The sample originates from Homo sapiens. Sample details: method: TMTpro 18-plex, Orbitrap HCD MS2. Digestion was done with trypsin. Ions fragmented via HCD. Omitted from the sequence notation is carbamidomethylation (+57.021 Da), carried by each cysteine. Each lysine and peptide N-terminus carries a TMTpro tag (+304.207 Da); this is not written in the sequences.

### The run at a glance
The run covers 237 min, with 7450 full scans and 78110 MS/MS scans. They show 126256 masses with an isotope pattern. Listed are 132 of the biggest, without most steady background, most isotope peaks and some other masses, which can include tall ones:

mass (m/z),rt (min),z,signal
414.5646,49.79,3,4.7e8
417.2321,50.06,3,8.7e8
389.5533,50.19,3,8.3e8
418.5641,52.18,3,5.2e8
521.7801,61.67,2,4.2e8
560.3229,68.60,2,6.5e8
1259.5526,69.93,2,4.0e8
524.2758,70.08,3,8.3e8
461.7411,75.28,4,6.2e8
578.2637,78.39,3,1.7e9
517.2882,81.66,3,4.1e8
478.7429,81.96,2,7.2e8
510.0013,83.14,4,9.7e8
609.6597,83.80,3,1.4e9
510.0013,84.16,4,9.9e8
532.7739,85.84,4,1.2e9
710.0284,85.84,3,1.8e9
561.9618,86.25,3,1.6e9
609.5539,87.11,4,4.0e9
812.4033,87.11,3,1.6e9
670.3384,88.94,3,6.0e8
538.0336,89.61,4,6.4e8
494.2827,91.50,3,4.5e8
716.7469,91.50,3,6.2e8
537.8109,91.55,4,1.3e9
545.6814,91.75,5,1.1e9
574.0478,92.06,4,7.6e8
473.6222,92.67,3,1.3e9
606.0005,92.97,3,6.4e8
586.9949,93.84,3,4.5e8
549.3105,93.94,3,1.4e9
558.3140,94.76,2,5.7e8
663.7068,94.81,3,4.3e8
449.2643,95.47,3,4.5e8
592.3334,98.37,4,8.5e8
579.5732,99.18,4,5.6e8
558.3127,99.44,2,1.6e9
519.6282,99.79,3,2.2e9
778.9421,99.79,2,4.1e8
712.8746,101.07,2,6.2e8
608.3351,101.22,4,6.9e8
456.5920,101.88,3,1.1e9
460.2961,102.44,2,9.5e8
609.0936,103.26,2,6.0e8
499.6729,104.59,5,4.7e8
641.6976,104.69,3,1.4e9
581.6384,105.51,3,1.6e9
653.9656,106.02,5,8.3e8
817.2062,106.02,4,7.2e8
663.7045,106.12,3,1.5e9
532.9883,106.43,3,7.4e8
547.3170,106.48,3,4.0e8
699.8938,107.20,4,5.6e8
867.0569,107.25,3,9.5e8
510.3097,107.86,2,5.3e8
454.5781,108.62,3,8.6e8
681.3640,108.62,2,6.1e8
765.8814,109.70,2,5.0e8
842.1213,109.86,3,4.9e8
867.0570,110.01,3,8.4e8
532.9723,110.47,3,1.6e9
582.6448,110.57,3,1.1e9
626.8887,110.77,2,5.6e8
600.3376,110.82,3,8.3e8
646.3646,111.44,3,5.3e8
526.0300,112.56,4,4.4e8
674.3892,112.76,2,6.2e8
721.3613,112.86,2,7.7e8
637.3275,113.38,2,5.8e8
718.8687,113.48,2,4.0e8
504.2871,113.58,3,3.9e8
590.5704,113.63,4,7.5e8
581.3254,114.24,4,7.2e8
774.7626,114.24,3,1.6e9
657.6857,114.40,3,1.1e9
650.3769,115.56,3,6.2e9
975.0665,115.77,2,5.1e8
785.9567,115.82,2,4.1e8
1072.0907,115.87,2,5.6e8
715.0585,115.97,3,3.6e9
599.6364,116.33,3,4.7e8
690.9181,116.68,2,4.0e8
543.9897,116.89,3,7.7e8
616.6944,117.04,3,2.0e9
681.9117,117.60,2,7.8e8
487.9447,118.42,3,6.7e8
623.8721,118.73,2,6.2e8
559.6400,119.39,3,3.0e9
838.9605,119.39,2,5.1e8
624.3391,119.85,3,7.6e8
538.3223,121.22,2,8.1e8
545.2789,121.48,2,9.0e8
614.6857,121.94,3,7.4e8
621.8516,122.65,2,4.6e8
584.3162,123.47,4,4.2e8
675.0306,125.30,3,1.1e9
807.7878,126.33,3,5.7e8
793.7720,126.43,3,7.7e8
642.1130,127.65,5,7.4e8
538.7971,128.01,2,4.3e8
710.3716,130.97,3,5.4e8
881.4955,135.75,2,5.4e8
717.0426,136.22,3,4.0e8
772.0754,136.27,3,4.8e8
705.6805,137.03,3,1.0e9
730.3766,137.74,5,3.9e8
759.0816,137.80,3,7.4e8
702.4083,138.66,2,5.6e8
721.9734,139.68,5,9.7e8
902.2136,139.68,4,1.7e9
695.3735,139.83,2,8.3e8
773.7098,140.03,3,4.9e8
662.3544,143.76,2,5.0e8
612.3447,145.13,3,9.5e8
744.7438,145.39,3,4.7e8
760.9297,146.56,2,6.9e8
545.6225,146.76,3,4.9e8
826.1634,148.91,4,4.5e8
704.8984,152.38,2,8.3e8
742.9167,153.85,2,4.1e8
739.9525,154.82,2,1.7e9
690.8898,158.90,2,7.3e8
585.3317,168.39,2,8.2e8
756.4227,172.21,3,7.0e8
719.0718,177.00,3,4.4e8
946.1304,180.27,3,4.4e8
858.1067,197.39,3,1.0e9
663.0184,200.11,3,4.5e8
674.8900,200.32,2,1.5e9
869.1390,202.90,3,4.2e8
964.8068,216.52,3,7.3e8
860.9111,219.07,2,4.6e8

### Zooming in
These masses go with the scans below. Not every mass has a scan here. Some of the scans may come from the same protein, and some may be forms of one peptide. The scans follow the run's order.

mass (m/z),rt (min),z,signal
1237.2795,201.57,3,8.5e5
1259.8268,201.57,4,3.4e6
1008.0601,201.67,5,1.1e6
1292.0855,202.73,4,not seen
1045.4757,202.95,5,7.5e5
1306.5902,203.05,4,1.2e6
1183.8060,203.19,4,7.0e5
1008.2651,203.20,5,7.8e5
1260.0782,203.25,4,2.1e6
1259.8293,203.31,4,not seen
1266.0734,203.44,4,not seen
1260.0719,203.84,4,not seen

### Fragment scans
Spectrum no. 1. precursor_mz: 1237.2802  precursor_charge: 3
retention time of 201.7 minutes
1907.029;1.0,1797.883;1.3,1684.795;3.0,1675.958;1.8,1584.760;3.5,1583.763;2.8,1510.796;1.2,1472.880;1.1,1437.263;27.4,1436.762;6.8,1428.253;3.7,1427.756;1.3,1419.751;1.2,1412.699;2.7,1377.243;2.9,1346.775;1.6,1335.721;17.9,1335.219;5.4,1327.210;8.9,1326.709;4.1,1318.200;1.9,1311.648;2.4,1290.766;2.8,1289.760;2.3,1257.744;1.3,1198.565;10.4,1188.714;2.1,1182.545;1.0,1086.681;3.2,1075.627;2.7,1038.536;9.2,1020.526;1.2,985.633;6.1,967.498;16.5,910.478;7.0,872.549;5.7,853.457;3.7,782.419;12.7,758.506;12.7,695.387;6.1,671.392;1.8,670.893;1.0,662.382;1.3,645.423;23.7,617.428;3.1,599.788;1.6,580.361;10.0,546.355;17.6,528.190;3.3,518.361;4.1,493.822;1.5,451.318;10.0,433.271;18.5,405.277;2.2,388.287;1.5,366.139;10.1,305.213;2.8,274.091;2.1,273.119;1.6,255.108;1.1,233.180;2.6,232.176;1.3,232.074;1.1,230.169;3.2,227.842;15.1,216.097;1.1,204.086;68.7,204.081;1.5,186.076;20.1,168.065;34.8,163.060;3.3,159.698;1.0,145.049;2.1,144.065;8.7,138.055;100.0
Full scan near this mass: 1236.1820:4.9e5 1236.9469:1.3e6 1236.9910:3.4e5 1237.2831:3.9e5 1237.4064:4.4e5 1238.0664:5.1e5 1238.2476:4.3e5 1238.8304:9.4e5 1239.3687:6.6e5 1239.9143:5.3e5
Possible identities:
1) QLVLNLTGNTLCAGGASDEK carrying about 1038 Da of N-glycan of unsettled composition, taking the precursor as the M+2 isotope peak: 0.90
Source protein: Podocalyxin (PODXL, O00592)
Explained peaks: y1 = 451.318; y2 = 580.361; y3 = 695.387; y4 = 782.419; y5 = 853.457; y6 = 910.478; y7 = 967.498; y8 = 1038.536; y9 = 1198.565; y9²⁺ = 599.788; y10 = 1311.648; y11 = 1412.699; y13 = 1583.763; y14 = 1684.795; y15 = 1797.883; b1 = 433.271; b2 = 546.355; b3 = 645.423; b4 = 758.506; b5 = 872.549; b6 = 985.633; b7 = 1086.681; b9 = 1257.744; y8-H2O = 1020.526; a1 = 405.277; a2 = 518.361; a3 = 617.428; HexNAc fragment oxonium = 138.055; HexNAc fragment oxonium = 144.065; HexNAc-2H2O oxonium = 168.065; HexNAc-H2O oxonium = 186.076; HexNAc oxonium = 204.086; HexHexNAc oxonium = 366.139; Hex2HexNAc oxonium = 528.190; Y0²⁺ = 1335.219; Y1²⁺ = 1436.762; internal-CA-CO = 204.081; internal-NT = 216.097; internal-CA = 232.074; internal-TGN-H2O = 255.108; internal-TGN = 273.119; cleaved tag = 305.213; y13 13C = 1584.760

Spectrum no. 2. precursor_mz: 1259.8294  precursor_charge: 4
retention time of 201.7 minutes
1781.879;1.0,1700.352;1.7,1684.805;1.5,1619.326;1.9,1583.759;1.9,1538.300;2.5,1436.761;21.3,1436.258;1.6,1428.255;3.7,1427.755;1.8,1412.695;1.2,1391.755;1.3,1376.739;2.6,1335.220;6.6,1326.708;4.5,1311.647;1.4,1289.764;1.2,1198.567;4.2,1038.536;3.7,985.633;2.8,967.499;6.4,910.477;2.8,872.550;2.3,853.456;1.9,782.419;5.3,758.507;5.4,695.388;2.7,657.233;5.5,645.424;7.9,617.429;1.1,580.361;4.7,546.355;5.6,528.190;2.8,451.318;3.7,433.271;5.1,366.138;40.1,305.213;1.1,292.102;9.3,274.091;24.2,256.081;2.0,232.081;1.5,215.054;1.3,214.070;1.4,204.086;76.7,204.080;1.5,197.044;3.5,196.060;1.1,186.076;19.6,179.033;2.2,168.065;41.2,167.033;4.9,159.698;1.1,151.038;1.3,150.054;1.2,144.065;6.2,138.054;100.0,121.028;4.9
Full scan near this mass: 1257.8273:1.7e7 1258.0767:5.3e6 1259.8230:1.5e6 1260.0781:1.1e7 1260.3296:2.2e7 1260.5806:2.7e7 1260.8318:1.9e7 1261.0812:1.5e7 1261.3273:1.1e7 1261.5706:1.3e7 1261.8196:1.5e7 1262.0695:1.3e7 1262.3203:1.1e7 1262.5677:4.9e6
Possible identities:
1) QLVLN(HexNAc4Hex6NeuAc2)LTGNTLCAGGASDEK: 0.90
Source protein: Podocalyxin (PODXL, O00592)
Explained peaks: y1 = 451.318; y2 = 580.361; y3 = 695.388; y4 = 782.419; y5 = 853.456; y6 = 910.477; y7 = 967.499; y8 = 1038.536; y9 = 1198.567; y10 = 1311.647; y11 = 1412.695; y13 = 1583.759; y14 = 1684.805; b1 = 433.271; b2 = 546.355; b3 = 645.424; b4 = 758.507; b5 = 872.550; b6 = 985.633; a3 = 617.429; HexNAc fragment oxonium = 138.054; HexNAc fragment oxonium = 144.065; HexNAc-2H2O oxonium = 168.065; HexNAc-H2O oxonium = 186.076; HexNAc oxonium = 204.086; NeuAc-H2O oxonium = 274.091; NeuAc oxonium = 292.102; HexHexNAc oxonium = 366.138; Hex2HexNAc oxonium = 528.190; HexHexNAcNeuAc oxonium = 657.233; Y0²⁺ = 1335.220; Y1²⁺ = 1436.761; Y2²⁺ = 1538.300; Y3²⁺ = 1619.326; Y4²⁺ = 1700.352; cleaved tag = 305.213

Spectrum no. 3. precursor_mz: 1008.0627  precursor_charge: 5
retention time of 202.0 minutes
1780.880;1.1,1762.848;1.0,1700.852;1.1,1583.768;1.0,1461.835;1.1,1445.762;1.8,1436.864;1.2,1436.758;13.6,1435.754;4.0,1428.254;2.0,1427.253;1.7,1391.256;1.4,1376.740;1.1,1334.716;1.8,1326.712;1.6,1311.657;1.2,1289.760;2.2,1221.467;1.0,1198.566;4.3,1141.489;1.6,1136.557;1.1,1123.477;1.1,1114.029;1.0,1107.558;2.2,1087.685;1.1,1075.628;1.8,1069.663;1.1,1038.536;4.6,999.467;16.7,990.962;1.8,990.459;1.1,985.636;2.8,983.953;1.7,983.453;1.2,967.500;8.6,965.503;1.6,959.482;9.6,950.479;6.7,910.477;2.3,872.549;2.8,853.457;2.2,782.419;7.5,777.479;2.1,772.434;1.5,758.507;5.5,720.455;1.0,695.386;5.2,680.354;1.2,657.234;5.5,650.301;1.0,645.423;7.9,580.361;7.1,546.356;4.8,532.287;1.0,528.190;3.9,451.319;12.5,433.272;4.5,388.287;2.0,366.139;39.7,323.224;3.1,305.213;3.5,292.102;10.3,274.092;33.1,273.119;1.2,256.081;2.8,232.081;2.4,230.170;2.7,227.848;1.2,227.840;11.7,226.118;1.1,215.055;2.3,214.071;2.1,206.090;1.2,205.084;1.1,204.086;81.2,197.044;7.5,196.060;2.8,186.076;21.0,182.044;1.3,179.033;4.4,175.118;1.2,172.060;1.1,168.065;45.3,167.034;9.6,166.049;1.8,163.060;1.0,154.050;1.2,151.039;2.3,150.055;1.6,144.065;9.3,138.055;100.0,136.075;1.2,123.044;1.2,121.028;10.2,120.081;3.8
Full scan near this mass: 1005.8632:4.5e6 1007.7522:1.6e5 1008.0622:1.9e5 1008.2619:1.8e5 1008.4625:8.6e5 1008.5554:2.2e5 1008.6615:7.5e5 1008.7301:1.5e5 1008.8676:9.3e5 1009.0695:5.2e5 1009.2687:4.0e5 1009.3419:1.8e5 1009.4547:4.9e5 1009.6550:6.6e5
Possible identities: no peptide assigned

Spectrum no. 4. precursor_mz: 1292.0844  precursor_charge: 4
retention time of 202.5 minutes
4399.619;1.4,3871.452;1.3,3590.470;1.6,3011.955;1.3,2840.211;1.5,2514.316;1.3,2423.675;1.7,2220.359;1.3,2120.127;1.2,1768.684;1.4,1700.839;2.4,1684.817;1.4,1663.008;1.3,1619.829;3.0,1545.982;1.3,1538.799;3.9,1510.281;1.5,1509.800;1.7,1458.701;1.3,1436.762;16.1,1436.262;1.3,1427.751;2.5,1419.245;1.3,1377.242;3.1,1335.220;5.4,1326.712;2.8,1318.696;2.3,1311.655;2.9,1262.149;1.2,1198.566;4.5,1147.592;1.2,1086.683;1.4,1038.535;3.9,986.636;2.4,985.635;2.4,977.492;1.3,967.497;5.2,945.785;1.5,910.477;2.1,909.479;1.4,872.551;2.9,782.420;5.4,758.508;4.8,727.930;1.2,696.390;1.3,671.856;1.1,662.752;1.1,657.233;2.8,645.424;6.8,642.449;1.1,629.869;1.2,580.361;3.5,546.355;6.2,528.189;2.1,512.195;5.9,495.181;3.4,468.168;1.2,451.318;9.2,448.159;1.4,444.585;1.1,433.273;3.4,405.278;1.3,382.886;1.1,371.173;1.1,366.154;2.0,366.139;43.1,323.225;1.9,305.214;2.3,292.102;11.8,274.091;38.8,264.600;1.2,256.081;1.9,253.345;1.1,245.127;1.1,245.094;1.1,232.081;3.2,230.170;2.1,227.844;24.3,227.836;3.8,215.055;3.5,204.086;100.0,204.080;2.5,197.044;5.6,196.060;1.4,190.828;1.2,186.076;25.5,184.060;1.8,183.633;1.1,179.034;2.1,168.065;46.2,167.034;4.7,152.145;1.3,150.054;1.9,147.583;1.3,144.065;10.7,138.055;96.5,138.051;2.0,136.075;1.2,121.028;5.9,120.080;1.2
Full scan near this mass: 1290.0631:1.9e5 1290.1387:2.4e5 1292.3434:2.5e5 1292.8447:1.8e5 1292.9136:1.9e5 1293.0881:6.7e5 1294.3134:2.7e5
Possible identities:
1) QLVLNLTGNTLCAGGASDEK plus an N-glycan near 2496 Da; its composition is open: 0.90
Source protein: Podocalyxin (PODXL, O00592)
Explained peaks: y1 = 451.318; y2 = 580.361; y4 = 782.420; y6 = 910.477; y7 = 967.497; y8 = 1038.535; y9 = 1198.566; y10 = 1311.655; y14 = 1684.817; b1 = 433.273; b2 = 546.355; b3 = 645.424; b4 = 758.508; b5 = 872.551; b6 = 985.635; b7 = 1086.683; a1 = 405.278; HexNAc fragment oxonium = 138.055; HexNAc fragment oxonium = 144.065; HexNAc-2H2O oxonium = 168.065; HexNAc-H2O oxonium = 186.076; HexNAc oxonium = 204.086; NeuAc-H2O oxonium = 274.091; NeuAc oxonium = 292.102; HexHexNAc oxonium = 366.139; Hex2HexNAc oxonium = 528.189; HexHexNAcNeuAc oxonium = 657.233; Y0²⁺ = 1335.220; Y1²⁺ = 1436.762; cleaved tag = 305.214; b6 13C = 986.636

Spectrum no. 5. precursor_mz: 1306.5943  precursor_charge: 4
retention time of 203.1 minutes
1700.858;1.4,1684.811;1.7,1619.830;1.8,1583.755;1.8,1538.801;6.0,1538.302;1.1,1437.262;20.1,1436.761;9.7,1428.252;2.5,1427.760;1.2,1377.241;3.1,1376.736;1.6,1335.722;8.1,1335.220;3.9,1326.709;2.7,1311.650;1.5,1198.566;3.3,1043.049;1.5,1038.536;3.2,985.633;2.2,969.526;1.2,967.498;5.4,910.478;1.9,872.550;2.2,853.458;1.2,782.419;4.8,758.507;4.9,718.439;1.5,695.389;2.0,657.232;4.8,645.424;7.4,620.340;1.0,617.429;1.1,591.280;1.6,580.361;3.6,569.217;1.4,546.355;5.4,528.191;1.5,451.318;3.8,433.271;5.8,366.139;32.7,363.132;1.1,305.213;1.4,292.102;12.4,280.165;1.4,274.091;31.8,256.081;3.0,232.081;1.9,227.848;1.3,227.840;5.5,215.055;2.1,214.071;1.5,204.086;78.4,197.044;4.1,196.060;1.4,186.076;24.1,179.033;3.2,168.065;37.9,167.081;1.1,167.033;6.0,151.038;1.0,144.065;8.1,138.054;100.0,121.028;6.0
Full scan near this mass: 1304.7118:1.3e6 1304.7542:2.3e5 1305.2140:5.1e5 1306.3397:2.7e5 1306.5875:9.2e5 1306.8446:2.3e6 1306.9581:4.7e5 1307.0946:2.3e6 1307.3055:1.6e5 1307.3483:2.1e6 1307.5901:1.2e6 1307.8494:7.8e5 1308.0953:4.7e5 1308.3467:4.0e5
Possible identities:
1) QLVLNLTGNTLCAGGASDEK carrying about 2554 Da of N-glycan of unsettled composition: 0.90
Source protein: Podocalyxin (PODXL, O00592)
Explained peaks: y1 = 451.318; y2 = 580.361; y3 = 695.389; y4 = 782.419; y5 = 853.458; y6 = 910.478; y7 = 967.498; y8 = 1038.536; y9 = 1198.566; y10 = 1311.650; y13 = 1583.755; y14 = 1684.811; b1 = 433.271; b2 = 546.355; b3 = 645.424; b4 = 758.507; b5 = 872.550; b6 = 985.633; a3 = 617.429; HexNAc fragment oxonium = 138.054; HexNAc fragment oxonium = 144.065; HexNAc-2H2O oxonium = 168.065; HexNAc-H2O oxonium = 186.076; HexNAc oxonium = 204.086; NeuAc-H2O oxonium = 274.091; NeuAc oxonium = 292.102; HexHexNAc oxonium = 366.139; Hex2HexNAc oxonium = 528.191; HexHexNAcNeuAc oxonium = 657.232; Y0²⁺ = 1335.220; Y1²⁺ = 1436.761; Y2²⁺ = 1538.302; cleaved tag = 305.213; Y0²⁺ 13C = 1335.722; Y1²⁺ 13C = 1437.262

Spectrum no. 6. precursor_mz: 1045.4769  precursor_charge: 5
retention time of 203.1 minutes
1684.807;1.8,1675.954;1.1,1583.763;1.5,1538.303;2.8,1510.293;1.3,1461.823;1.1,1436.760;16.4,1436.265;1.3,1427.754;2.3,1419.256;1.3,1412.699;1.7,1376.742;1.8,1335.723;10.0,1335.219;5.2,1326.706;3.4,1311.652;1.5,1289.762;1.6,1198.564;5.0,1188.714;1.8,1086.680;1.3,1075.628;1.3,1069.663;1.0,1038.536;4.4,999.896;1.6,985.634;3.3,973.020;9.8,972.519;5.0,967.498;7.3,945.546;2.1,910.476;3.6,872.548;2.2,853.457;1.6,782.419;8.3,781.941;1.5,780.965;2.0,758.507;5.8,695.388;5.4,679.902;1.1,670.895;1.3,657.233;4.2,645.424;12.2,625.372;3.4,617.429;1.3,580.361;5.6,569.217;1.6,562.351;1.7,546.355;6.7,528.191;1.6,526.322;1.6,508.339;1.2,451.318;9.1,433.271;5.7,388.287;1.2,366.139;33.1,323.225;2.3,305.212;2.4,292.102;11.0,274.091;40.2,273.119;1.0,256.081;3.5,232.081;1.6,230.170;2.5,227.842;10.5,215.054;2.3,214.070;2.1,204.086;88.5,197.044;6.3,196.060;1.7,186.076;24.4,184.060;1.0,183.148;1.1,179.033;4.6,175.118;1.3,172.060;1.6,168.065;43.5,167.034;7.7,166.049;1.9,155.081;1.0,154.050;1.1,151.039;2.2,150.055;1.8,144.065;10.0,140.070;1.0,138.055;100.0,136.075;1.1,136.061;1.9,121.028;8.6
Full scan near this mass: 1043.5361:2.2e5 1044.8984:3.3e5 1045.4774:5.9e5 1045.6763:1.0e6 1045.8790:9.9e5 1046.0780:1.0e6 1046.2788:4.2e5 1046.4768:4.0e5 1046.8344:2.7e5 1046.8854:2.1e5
Possible identities:
1) QLVLNLTGNTLCAGGASDEK, glycosylated (about 2554 Da of glycan, composition uncertain): 0.90
Source protein: Podocalyxin (PODXL, O00592)
Explained peaks: y1 = 451.318; y2 = 580.361; y3 = 695.388; y4 = 782.419; y5 = 853.457; y6 = 910.476; y7 = 967.498; y8 = 1038.536; y9 = 1198.564; y10 = 1311.652; y11 = 1412.699; y13 = 1583.763; y14 = 1684.807; b1 = 433.271; b2 = 546.355; b3 = 645.424; b4 = 758.507; b5 = 872.548; b6 = 985.634; b7 = 1086.680; y2-H2O = 562.351; b7-NH3 = 1069.663; a3 = 617.429; HexNAc fragment oxonium = 138.055; HexNAc fragment oxonium = 144.065; HexNAc-2H2O oxonium = 168.065; HexNAc-H2O oxonium = 186.076; HexNAc oxonium = 204.086; NeuAc-H2O oxonium = 274.091; NeuAc oxonium = 292.102; HexHexNAc oxonium = 366.139; Hex2HexNAc oxonium = 528.191; HexHexNAcNeuAc oxonium = 657.233; Y0²⁺ = 1335.219; Y1²⁺ = 1436.760; Y2²⁺ = 1538.303; internal-TGN = 273.119; cleaved tag = 305.212; Y0²⁺ 13C = 1335.723

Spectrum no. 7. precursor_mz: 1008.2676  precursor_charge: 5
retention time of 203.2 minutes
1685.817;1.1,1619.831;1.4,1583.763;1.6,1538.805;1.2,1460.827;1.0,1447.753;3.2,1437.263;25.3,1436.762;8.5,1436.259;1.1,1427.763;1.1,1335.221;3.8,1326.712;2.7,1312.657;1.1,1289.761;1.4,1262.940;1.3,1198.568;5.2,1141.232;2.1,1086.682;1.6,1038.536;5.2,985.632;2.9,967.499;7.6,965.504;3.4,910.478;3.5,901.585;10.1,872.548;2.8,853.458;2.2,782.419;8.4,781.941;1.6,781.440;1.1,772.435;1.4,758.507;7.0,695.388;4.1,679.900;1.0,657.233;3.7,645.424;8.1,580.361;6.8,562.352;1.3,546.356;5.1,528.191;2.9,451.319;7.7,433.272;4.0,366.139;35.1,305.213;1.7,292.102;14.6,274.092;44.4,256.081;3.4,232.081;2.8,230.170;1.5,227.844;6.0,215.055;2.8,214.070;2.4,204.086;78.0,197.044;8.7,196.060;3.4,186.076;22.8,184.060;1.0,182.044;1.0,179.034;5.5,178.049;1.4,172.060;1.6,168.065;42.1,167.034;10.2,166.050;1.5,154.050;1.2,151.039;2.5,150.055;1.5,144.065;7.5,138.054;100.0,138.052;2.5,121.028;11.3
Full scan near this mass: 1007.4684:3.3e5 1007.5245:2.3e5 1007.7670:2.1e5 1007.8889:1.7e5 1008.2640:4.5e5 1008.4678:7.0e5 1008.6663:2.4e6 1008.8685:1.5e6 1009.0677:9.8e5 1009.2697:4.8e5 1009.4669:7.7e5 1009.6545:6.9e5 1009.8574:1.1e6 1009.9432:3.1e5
Possible identities:
1) QLVLNLTGNTLCAGGASDEK plus an N-glycan near 2368 Da; its composition is open: 0.90
Source protein: Podocalyxin (PODXL, O00592)
Explained peaks: y1 = 451.319; y2 = 580.361; y3 = 695.388; y4 = 782.419; y5 = 853.458; y6 = 910.478; y7 = 967.499; y8 = 1038.536; y9 = 1198.568; y13 = 1583.763; b1 = 433.272; b2 = 546.356; b3 = 645.424; b4 = 758.507; b5 = 872.548; b6 = 985.632; b7 = 1086.682; y2-H2O = 562.352; HexNAc fragment oxonium = 138.054; HexNAc fragment oxonium = 144.065; HexNAc-2H2O oxonium = 168.065; HexNAc-H2O oxonium = 186.076; HexNAc oxonium = 204.086; NeuAc-H2O oxonium = 274.092; NeuAc oxonium = 292.102; HexHexNAc oxonium = 366.139; Hex2HexNAc oxonium = 528.191; HexHexNAcNeuAc oxonium = 657.233; Y0²⁺ = 1335.221; Y1²⁺ = 1436.762; cleaved tag = 305.213; Y1²⁺ 13C = 1437.263

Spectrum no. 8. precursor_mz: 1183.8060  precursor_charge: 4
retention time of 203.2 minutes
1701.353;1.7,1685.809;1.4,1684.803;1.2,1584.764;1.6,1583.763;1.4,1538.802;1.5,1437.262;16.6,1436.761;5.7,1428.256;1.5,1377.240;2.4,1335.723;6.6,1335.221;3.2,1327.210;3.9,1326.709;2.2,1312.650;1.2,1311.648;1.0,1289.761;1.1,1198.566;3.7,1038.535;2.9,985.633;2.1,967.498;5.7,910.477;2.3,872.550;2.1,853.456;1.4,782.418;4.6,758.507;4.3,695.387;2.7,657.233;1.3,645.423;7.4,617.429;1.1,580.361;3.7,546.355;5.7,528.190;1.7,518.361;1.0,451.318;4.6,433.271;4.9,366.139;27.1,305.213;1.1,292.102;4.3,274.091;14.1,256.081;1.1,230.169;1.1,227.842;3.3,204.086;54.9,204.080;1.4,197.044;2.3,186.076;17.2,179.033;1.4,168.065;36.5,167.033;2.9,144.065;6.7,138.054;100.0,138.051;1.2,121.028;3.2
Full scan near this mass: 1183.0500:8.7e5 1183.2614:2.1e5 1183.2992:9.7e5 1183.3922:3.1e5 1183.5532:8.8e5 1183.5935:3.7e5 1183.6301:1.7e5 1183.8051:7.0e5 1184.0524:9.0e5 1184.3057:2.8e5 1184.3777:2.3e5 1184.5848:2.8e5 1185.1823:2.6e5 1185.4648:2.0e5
Possible identities:
1) QLVLNLTGNTLCAGGASDEK plus an N-glycan near 2061 Da; its composition is open, taking the precursor as the M+2 isotope peak: 0.90
Source protein: Podocalyxin (PODXL, O00592)
Explained peaks: y1 = 451.318; y2 = 580.361; y3 = 695.387; y4 = 782.418; y5 = 853.456; y6 = 910.477; y7 = 967.498; y8 = 1038.535; y9 = 1198.566; y10 = 1311.648; y13 = 1583.763; y14 = 1684.803; b1 = 433.271; b2 = 546.355; b3 = 645.423; b4 = 758.507; b5 = 872.550; b6 = 985.633; a2 = 518.361; a3 = 617.429; HexNAc fragment oxonium = 138.054; HexNAc fragment oxonium = 144.065; HexNAc-2H2O oxonium = 168.065; HexNAc-H2O oxonium = 186.076; HexNAc oxonium = 204.086; HexHexNAc oxonium = 366.139; Hex2HexNAc oxonium = 528.190; Y0²⁺ = 1335.221; Y1²⁺ = 1436.761; cleaved tag = 305.213; y10 13C = 1312.650; Y0²⁺ 13C = 1335.723; Y1²⁺ 13C = 1437.262; y13 13C = 1584.764; y14 13C = 1685.809

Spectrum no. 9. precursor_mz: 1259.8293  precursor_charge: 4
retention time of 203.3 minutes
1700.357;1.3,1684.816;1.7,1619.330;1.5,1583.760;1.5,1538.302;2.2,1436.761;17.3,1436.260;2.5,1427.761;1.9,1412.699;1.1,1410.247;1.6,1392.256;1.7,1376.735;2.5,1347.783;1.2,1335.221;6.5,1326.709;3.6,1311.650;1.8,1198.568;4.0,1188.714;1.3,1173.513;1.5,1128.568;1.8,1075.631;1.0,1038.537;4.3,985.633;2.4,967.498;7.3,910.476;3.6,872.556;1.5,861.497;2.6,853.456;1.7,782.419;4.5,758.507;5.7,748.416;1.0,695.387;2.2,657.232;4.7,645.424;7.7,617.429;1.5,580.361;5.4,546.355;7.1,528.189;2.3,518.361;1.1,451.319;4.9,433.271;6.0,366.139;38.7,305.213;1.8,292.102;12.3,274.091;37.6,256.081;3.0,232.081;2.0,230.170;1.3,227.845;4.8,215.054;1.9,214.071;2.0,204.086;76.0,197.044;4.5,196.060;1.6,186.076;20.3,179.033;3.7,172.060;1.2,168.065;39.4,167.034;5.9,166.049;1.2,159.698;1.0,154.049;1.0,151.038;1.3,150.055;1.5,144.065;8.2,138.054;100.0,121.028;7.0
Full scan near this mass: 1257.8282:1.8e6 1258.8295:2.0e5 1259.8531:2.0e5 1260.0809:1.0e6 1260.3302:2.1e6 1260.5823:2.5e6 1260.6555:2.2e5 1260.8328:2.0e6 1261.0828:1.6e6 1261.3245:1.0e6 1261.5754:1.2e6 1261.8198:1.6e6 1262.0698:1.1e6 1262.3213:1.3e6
Possible identities:
1) QLVLN(HexNAc4Hex6NeuAc2)LTGNTLCAGGASDEK: 0.90
Source protein: Podocalyxin (PODXL, O00592)
Explained peaks: y1 = 451.319; y2 = 580.361; y3 = 695.387; y4 = 782.419; y5 = 853.456; y6 = 910.476; y7 = 967.498; y8 = 1038.537; y9 = 1198.568; y10 = 1311.650; y11 = 1412.699; y13 = 1583.760; y14 = 1684.816; b1 = 433.271; b2 = 546.355; b3 = 645.424; b4 = 758.507; b5 = 872.556; b6 = 985.633; a2 = 518.361; a3 = 617.429; HexNAc fragment oxonium = 138.054; HexNAc fragment oxonium = 144.065; HexNAc-2H2O oxonium = 168.065; HexNAc-H2O oxonium = 186.076; HexNAc oxonium = 204.086; NeuAc-H2O oxonium = 274.091; NeuAc oxonium = 292.102; HexHexNAc oxonium = 366.139; Hex2HexNAc oxonium = 528.189; HexHexNAcNeuAc oxonium = 657.232; Y0²⁺ = 1335.221; Y1²⁺ = 1436.761; Y2²⁺ = 1538.302; Y3²⁺ = 1619.330; Y4²⁺ = 1700.357; cleaved tag = 305.213

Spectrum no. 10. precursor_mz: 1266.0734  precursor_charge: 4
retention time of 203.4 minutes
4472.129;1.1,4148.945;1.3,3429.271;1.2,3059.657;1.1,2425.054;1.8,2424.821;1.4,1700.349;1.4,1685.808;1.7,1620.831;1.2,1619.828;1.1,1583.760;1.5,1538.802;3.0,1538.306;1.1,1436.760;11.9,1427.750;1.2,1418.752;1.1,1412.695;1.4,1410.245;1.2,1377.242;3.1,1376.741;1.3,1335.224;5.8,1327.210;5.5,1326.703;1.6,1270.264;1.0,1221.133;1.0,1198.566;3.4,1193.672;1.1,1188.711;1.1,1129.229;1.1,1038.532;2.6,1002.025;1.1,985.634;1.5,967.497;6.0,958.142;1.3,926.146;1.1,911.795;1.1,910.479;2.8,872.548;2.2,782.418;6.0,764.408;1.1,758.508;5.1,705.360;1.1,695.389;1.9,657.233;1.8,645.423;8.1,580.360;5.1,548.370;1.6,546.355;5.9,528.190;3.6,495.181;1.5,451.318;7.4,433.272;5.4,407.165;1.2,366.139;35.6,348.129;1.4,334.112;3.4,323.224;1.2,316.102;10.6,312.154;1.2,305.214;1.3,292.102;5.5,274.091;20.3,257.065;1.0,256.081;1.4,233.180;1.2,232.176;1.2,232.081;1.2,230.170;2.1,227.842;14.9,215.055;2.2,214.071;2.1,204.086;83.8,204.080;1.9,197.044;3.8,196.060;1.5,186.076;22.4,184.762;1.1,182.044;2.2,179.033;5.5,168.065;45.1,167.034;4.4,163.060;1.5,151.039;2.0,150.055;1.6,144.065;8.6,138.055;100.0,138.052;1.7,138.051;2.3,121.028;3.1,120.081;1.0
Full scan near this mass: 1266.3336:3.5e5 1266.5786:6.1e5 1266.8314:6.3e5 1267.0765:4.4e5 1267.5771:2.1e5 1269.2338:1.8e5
Possible identities:
1) QLVLNLTGNTLCAGGASDEK plus an N-glycan near 2392 Da; its composition is open: 0.90
Source protein: Podocalyxin (PODXL, O00592)
Explained peaks: y1 = 451.318; y2 = 580.360; y3 = 695.389; y4 = 782.418; y6 = 910.479; y7 = 967.497; y8 = 1038.532; y9 = 1198.566; y11 = 1412.695; y13 = 1583.760; b1 = 433.272; b2 = 546.355; b3 = 645.423; b4 = 758.508; b5 = 872.548; b6 = 985.634; y4-H2O = 764.408; HexNAc fragment oxonium = 138.055; HexNAc fragment oxonium = 144.065; HexNAc-2H2O oxonium = 168.065; HexNAc-H2O oxonium = 186.076; HexNAc oxonium = 204.086; NeuAc-H2O oxonium = 274.091; NeuAc oxonium = 292.102; HexHexNAc oxonium = 366.139; Hex2HexNAc oxonium = 528.190; HexHexNAcNeuAc oxonium = 657.233; Y0²⁺ = 1335.224; Y1²⁺ = 1436.760; Y2²⁺ = 1538.306; Y4²⁺ = 1700.349; cleaved tag = 305.214; Y2²⁺ 13C = 1538.802

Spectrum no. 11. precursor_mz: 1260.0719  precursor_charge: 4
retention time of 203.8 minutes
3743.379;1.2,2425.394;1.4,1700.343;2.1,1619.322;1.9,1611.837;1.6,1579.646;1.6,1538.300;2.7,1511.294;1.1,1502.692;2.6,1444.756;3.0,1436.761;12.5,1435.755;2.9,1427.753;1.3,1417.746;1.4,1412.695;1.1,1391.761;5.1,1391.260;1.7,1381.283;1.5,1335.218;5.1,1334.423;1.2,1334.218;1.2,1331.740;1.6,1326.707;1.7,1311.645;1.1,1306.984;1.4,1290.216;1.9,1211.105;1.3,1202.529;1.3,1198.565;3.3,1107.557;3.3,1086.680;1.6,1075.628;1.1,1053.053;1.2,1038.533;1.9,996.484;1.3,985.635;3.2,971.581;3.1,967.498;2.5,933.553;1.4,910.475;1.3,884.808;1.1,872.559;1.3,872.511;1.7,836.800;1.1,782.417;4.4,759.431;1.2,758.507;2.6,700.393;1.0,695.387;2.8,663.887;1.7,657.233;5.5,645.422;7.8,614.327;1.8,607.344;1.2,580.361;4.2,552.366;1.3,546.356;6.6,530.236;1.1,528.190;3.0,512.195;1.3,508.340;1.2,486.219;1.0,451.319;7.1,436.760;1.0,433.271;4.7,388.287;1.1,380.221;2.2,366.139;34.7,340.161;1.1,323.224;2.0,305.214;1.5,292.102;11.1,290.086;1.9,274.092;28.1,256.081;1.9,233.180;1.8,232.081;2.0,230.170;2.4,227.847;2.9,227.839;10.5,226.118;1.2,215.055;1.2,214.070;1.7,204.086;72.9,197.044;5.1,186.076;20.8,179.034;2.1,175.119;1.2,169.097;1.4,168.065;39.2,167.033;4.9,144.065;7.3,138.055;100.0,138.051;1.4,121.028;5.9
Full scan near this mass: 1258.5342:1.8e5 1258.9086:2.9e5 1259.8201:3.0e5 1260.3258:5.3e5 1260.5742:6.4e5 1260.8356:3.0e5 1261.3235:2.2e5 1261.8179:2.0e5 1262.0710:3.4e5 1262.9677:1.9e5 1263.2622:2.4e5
Possible identities:
1) QLVLNLTGNTLCAGGASDEK plus an N-glycan near 2368 Da; its composition is open: 0.90
Source protein: Podocalyxin (PODXL, O00592)
Explained peaks: y1 = 451.319; y2 = 580.361; y3 = 695.387; y4 = 782.417; y6 = 910.475; y7 = 967.498; y8 = 1038.533; y9 = 1198.565; y10 = 1311.645; y11 = 1412.695; b1 = 433.271; b2 = 546.356; b3 = 645.422; b4 = 758.507; b6 = 985.635; b7 = 1086.680; HexNAc fragment oxonium = 138.055; HexNAc fragment oxonium = 144.065; HexNAc-2H2O oxonium = 168.065; HexNAc-H2O oxonium = 186.076; HexNAc oxonium = 204.086; NeuAc-H2O oxonium = 274.092; NeuAc oxonium = 292.102; HexHexNAc oxonium = 366.139; HexHexNAcFuc oxonium = 512.195; Hex2HexNAc oxonium = 528.190; HexHexNAcNeuAc oxonium = 657.233; Y0²⁺ = 1335.218; Y1²⁺ = 1436.761; Y2²⁺ = 1538.300; Y3²⁺ = 1619.322; Y4²⁺ = 1700.343; cleaved tag = 305.214

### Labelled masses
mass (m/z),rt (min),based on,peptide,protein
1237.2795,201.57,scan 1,"QLVLNLTGNTLCAGGASDEK plus an N-glycan near 1038 Da; its composition is open, taking the precursor as the M+2 isotope peak",PODXL
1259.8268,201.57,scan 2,QLVLN(HexNAc4Hex6NeuAc2)LTGNTLCAGGASDEK,PODXL
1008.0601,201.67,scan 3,no label,-
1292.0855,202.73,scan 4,QLVLNLTGNTLCAGGASDEK carrying about 2496 Da of N-glycan of unsettled composition,PODXL
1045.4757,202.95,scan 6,QLVLNLTGNTLCAGGASDEK plus an N-glycan near 2554 Da; its composition is open,PODXL
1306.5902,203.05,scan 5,"QLVLNLTGNTLCAGGASDEK, glycosylated (about 2554 Da of glycan, composition uncertain)",PODXL
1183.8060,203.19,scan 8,"QLVLNLTGNTLCAGGASDEK, glycosylated (about 2061 Da of glycan, composition uncertain), taking the precursor as the M+2 isotope peak",PODXL
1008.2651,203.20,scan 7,QLVLNLTGNTLCAGGASDEK plus an N-glycan near 2368 Da; its composition is open,PODXL
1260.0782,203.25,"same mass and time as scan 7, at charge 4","QLVLNLTGNTLCAGGASDEK with an N-glycan of about 2368 Da, composition not settled",PODXL
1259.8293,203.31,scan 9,QLVLN(HexNAc4Hex6NeuAc2)LTGNTLCAGGASDEK,PODXL
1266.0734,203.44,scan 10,"QLVLNLTGNTLCAGGASDEK with an N-glycan of about 2392 Da, composition not settled",PODXL
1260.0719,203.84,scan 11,"QLVLNLTGNTLCAGGASDEK with an N-glycan of about 2368 Da, composition not settled",PODXL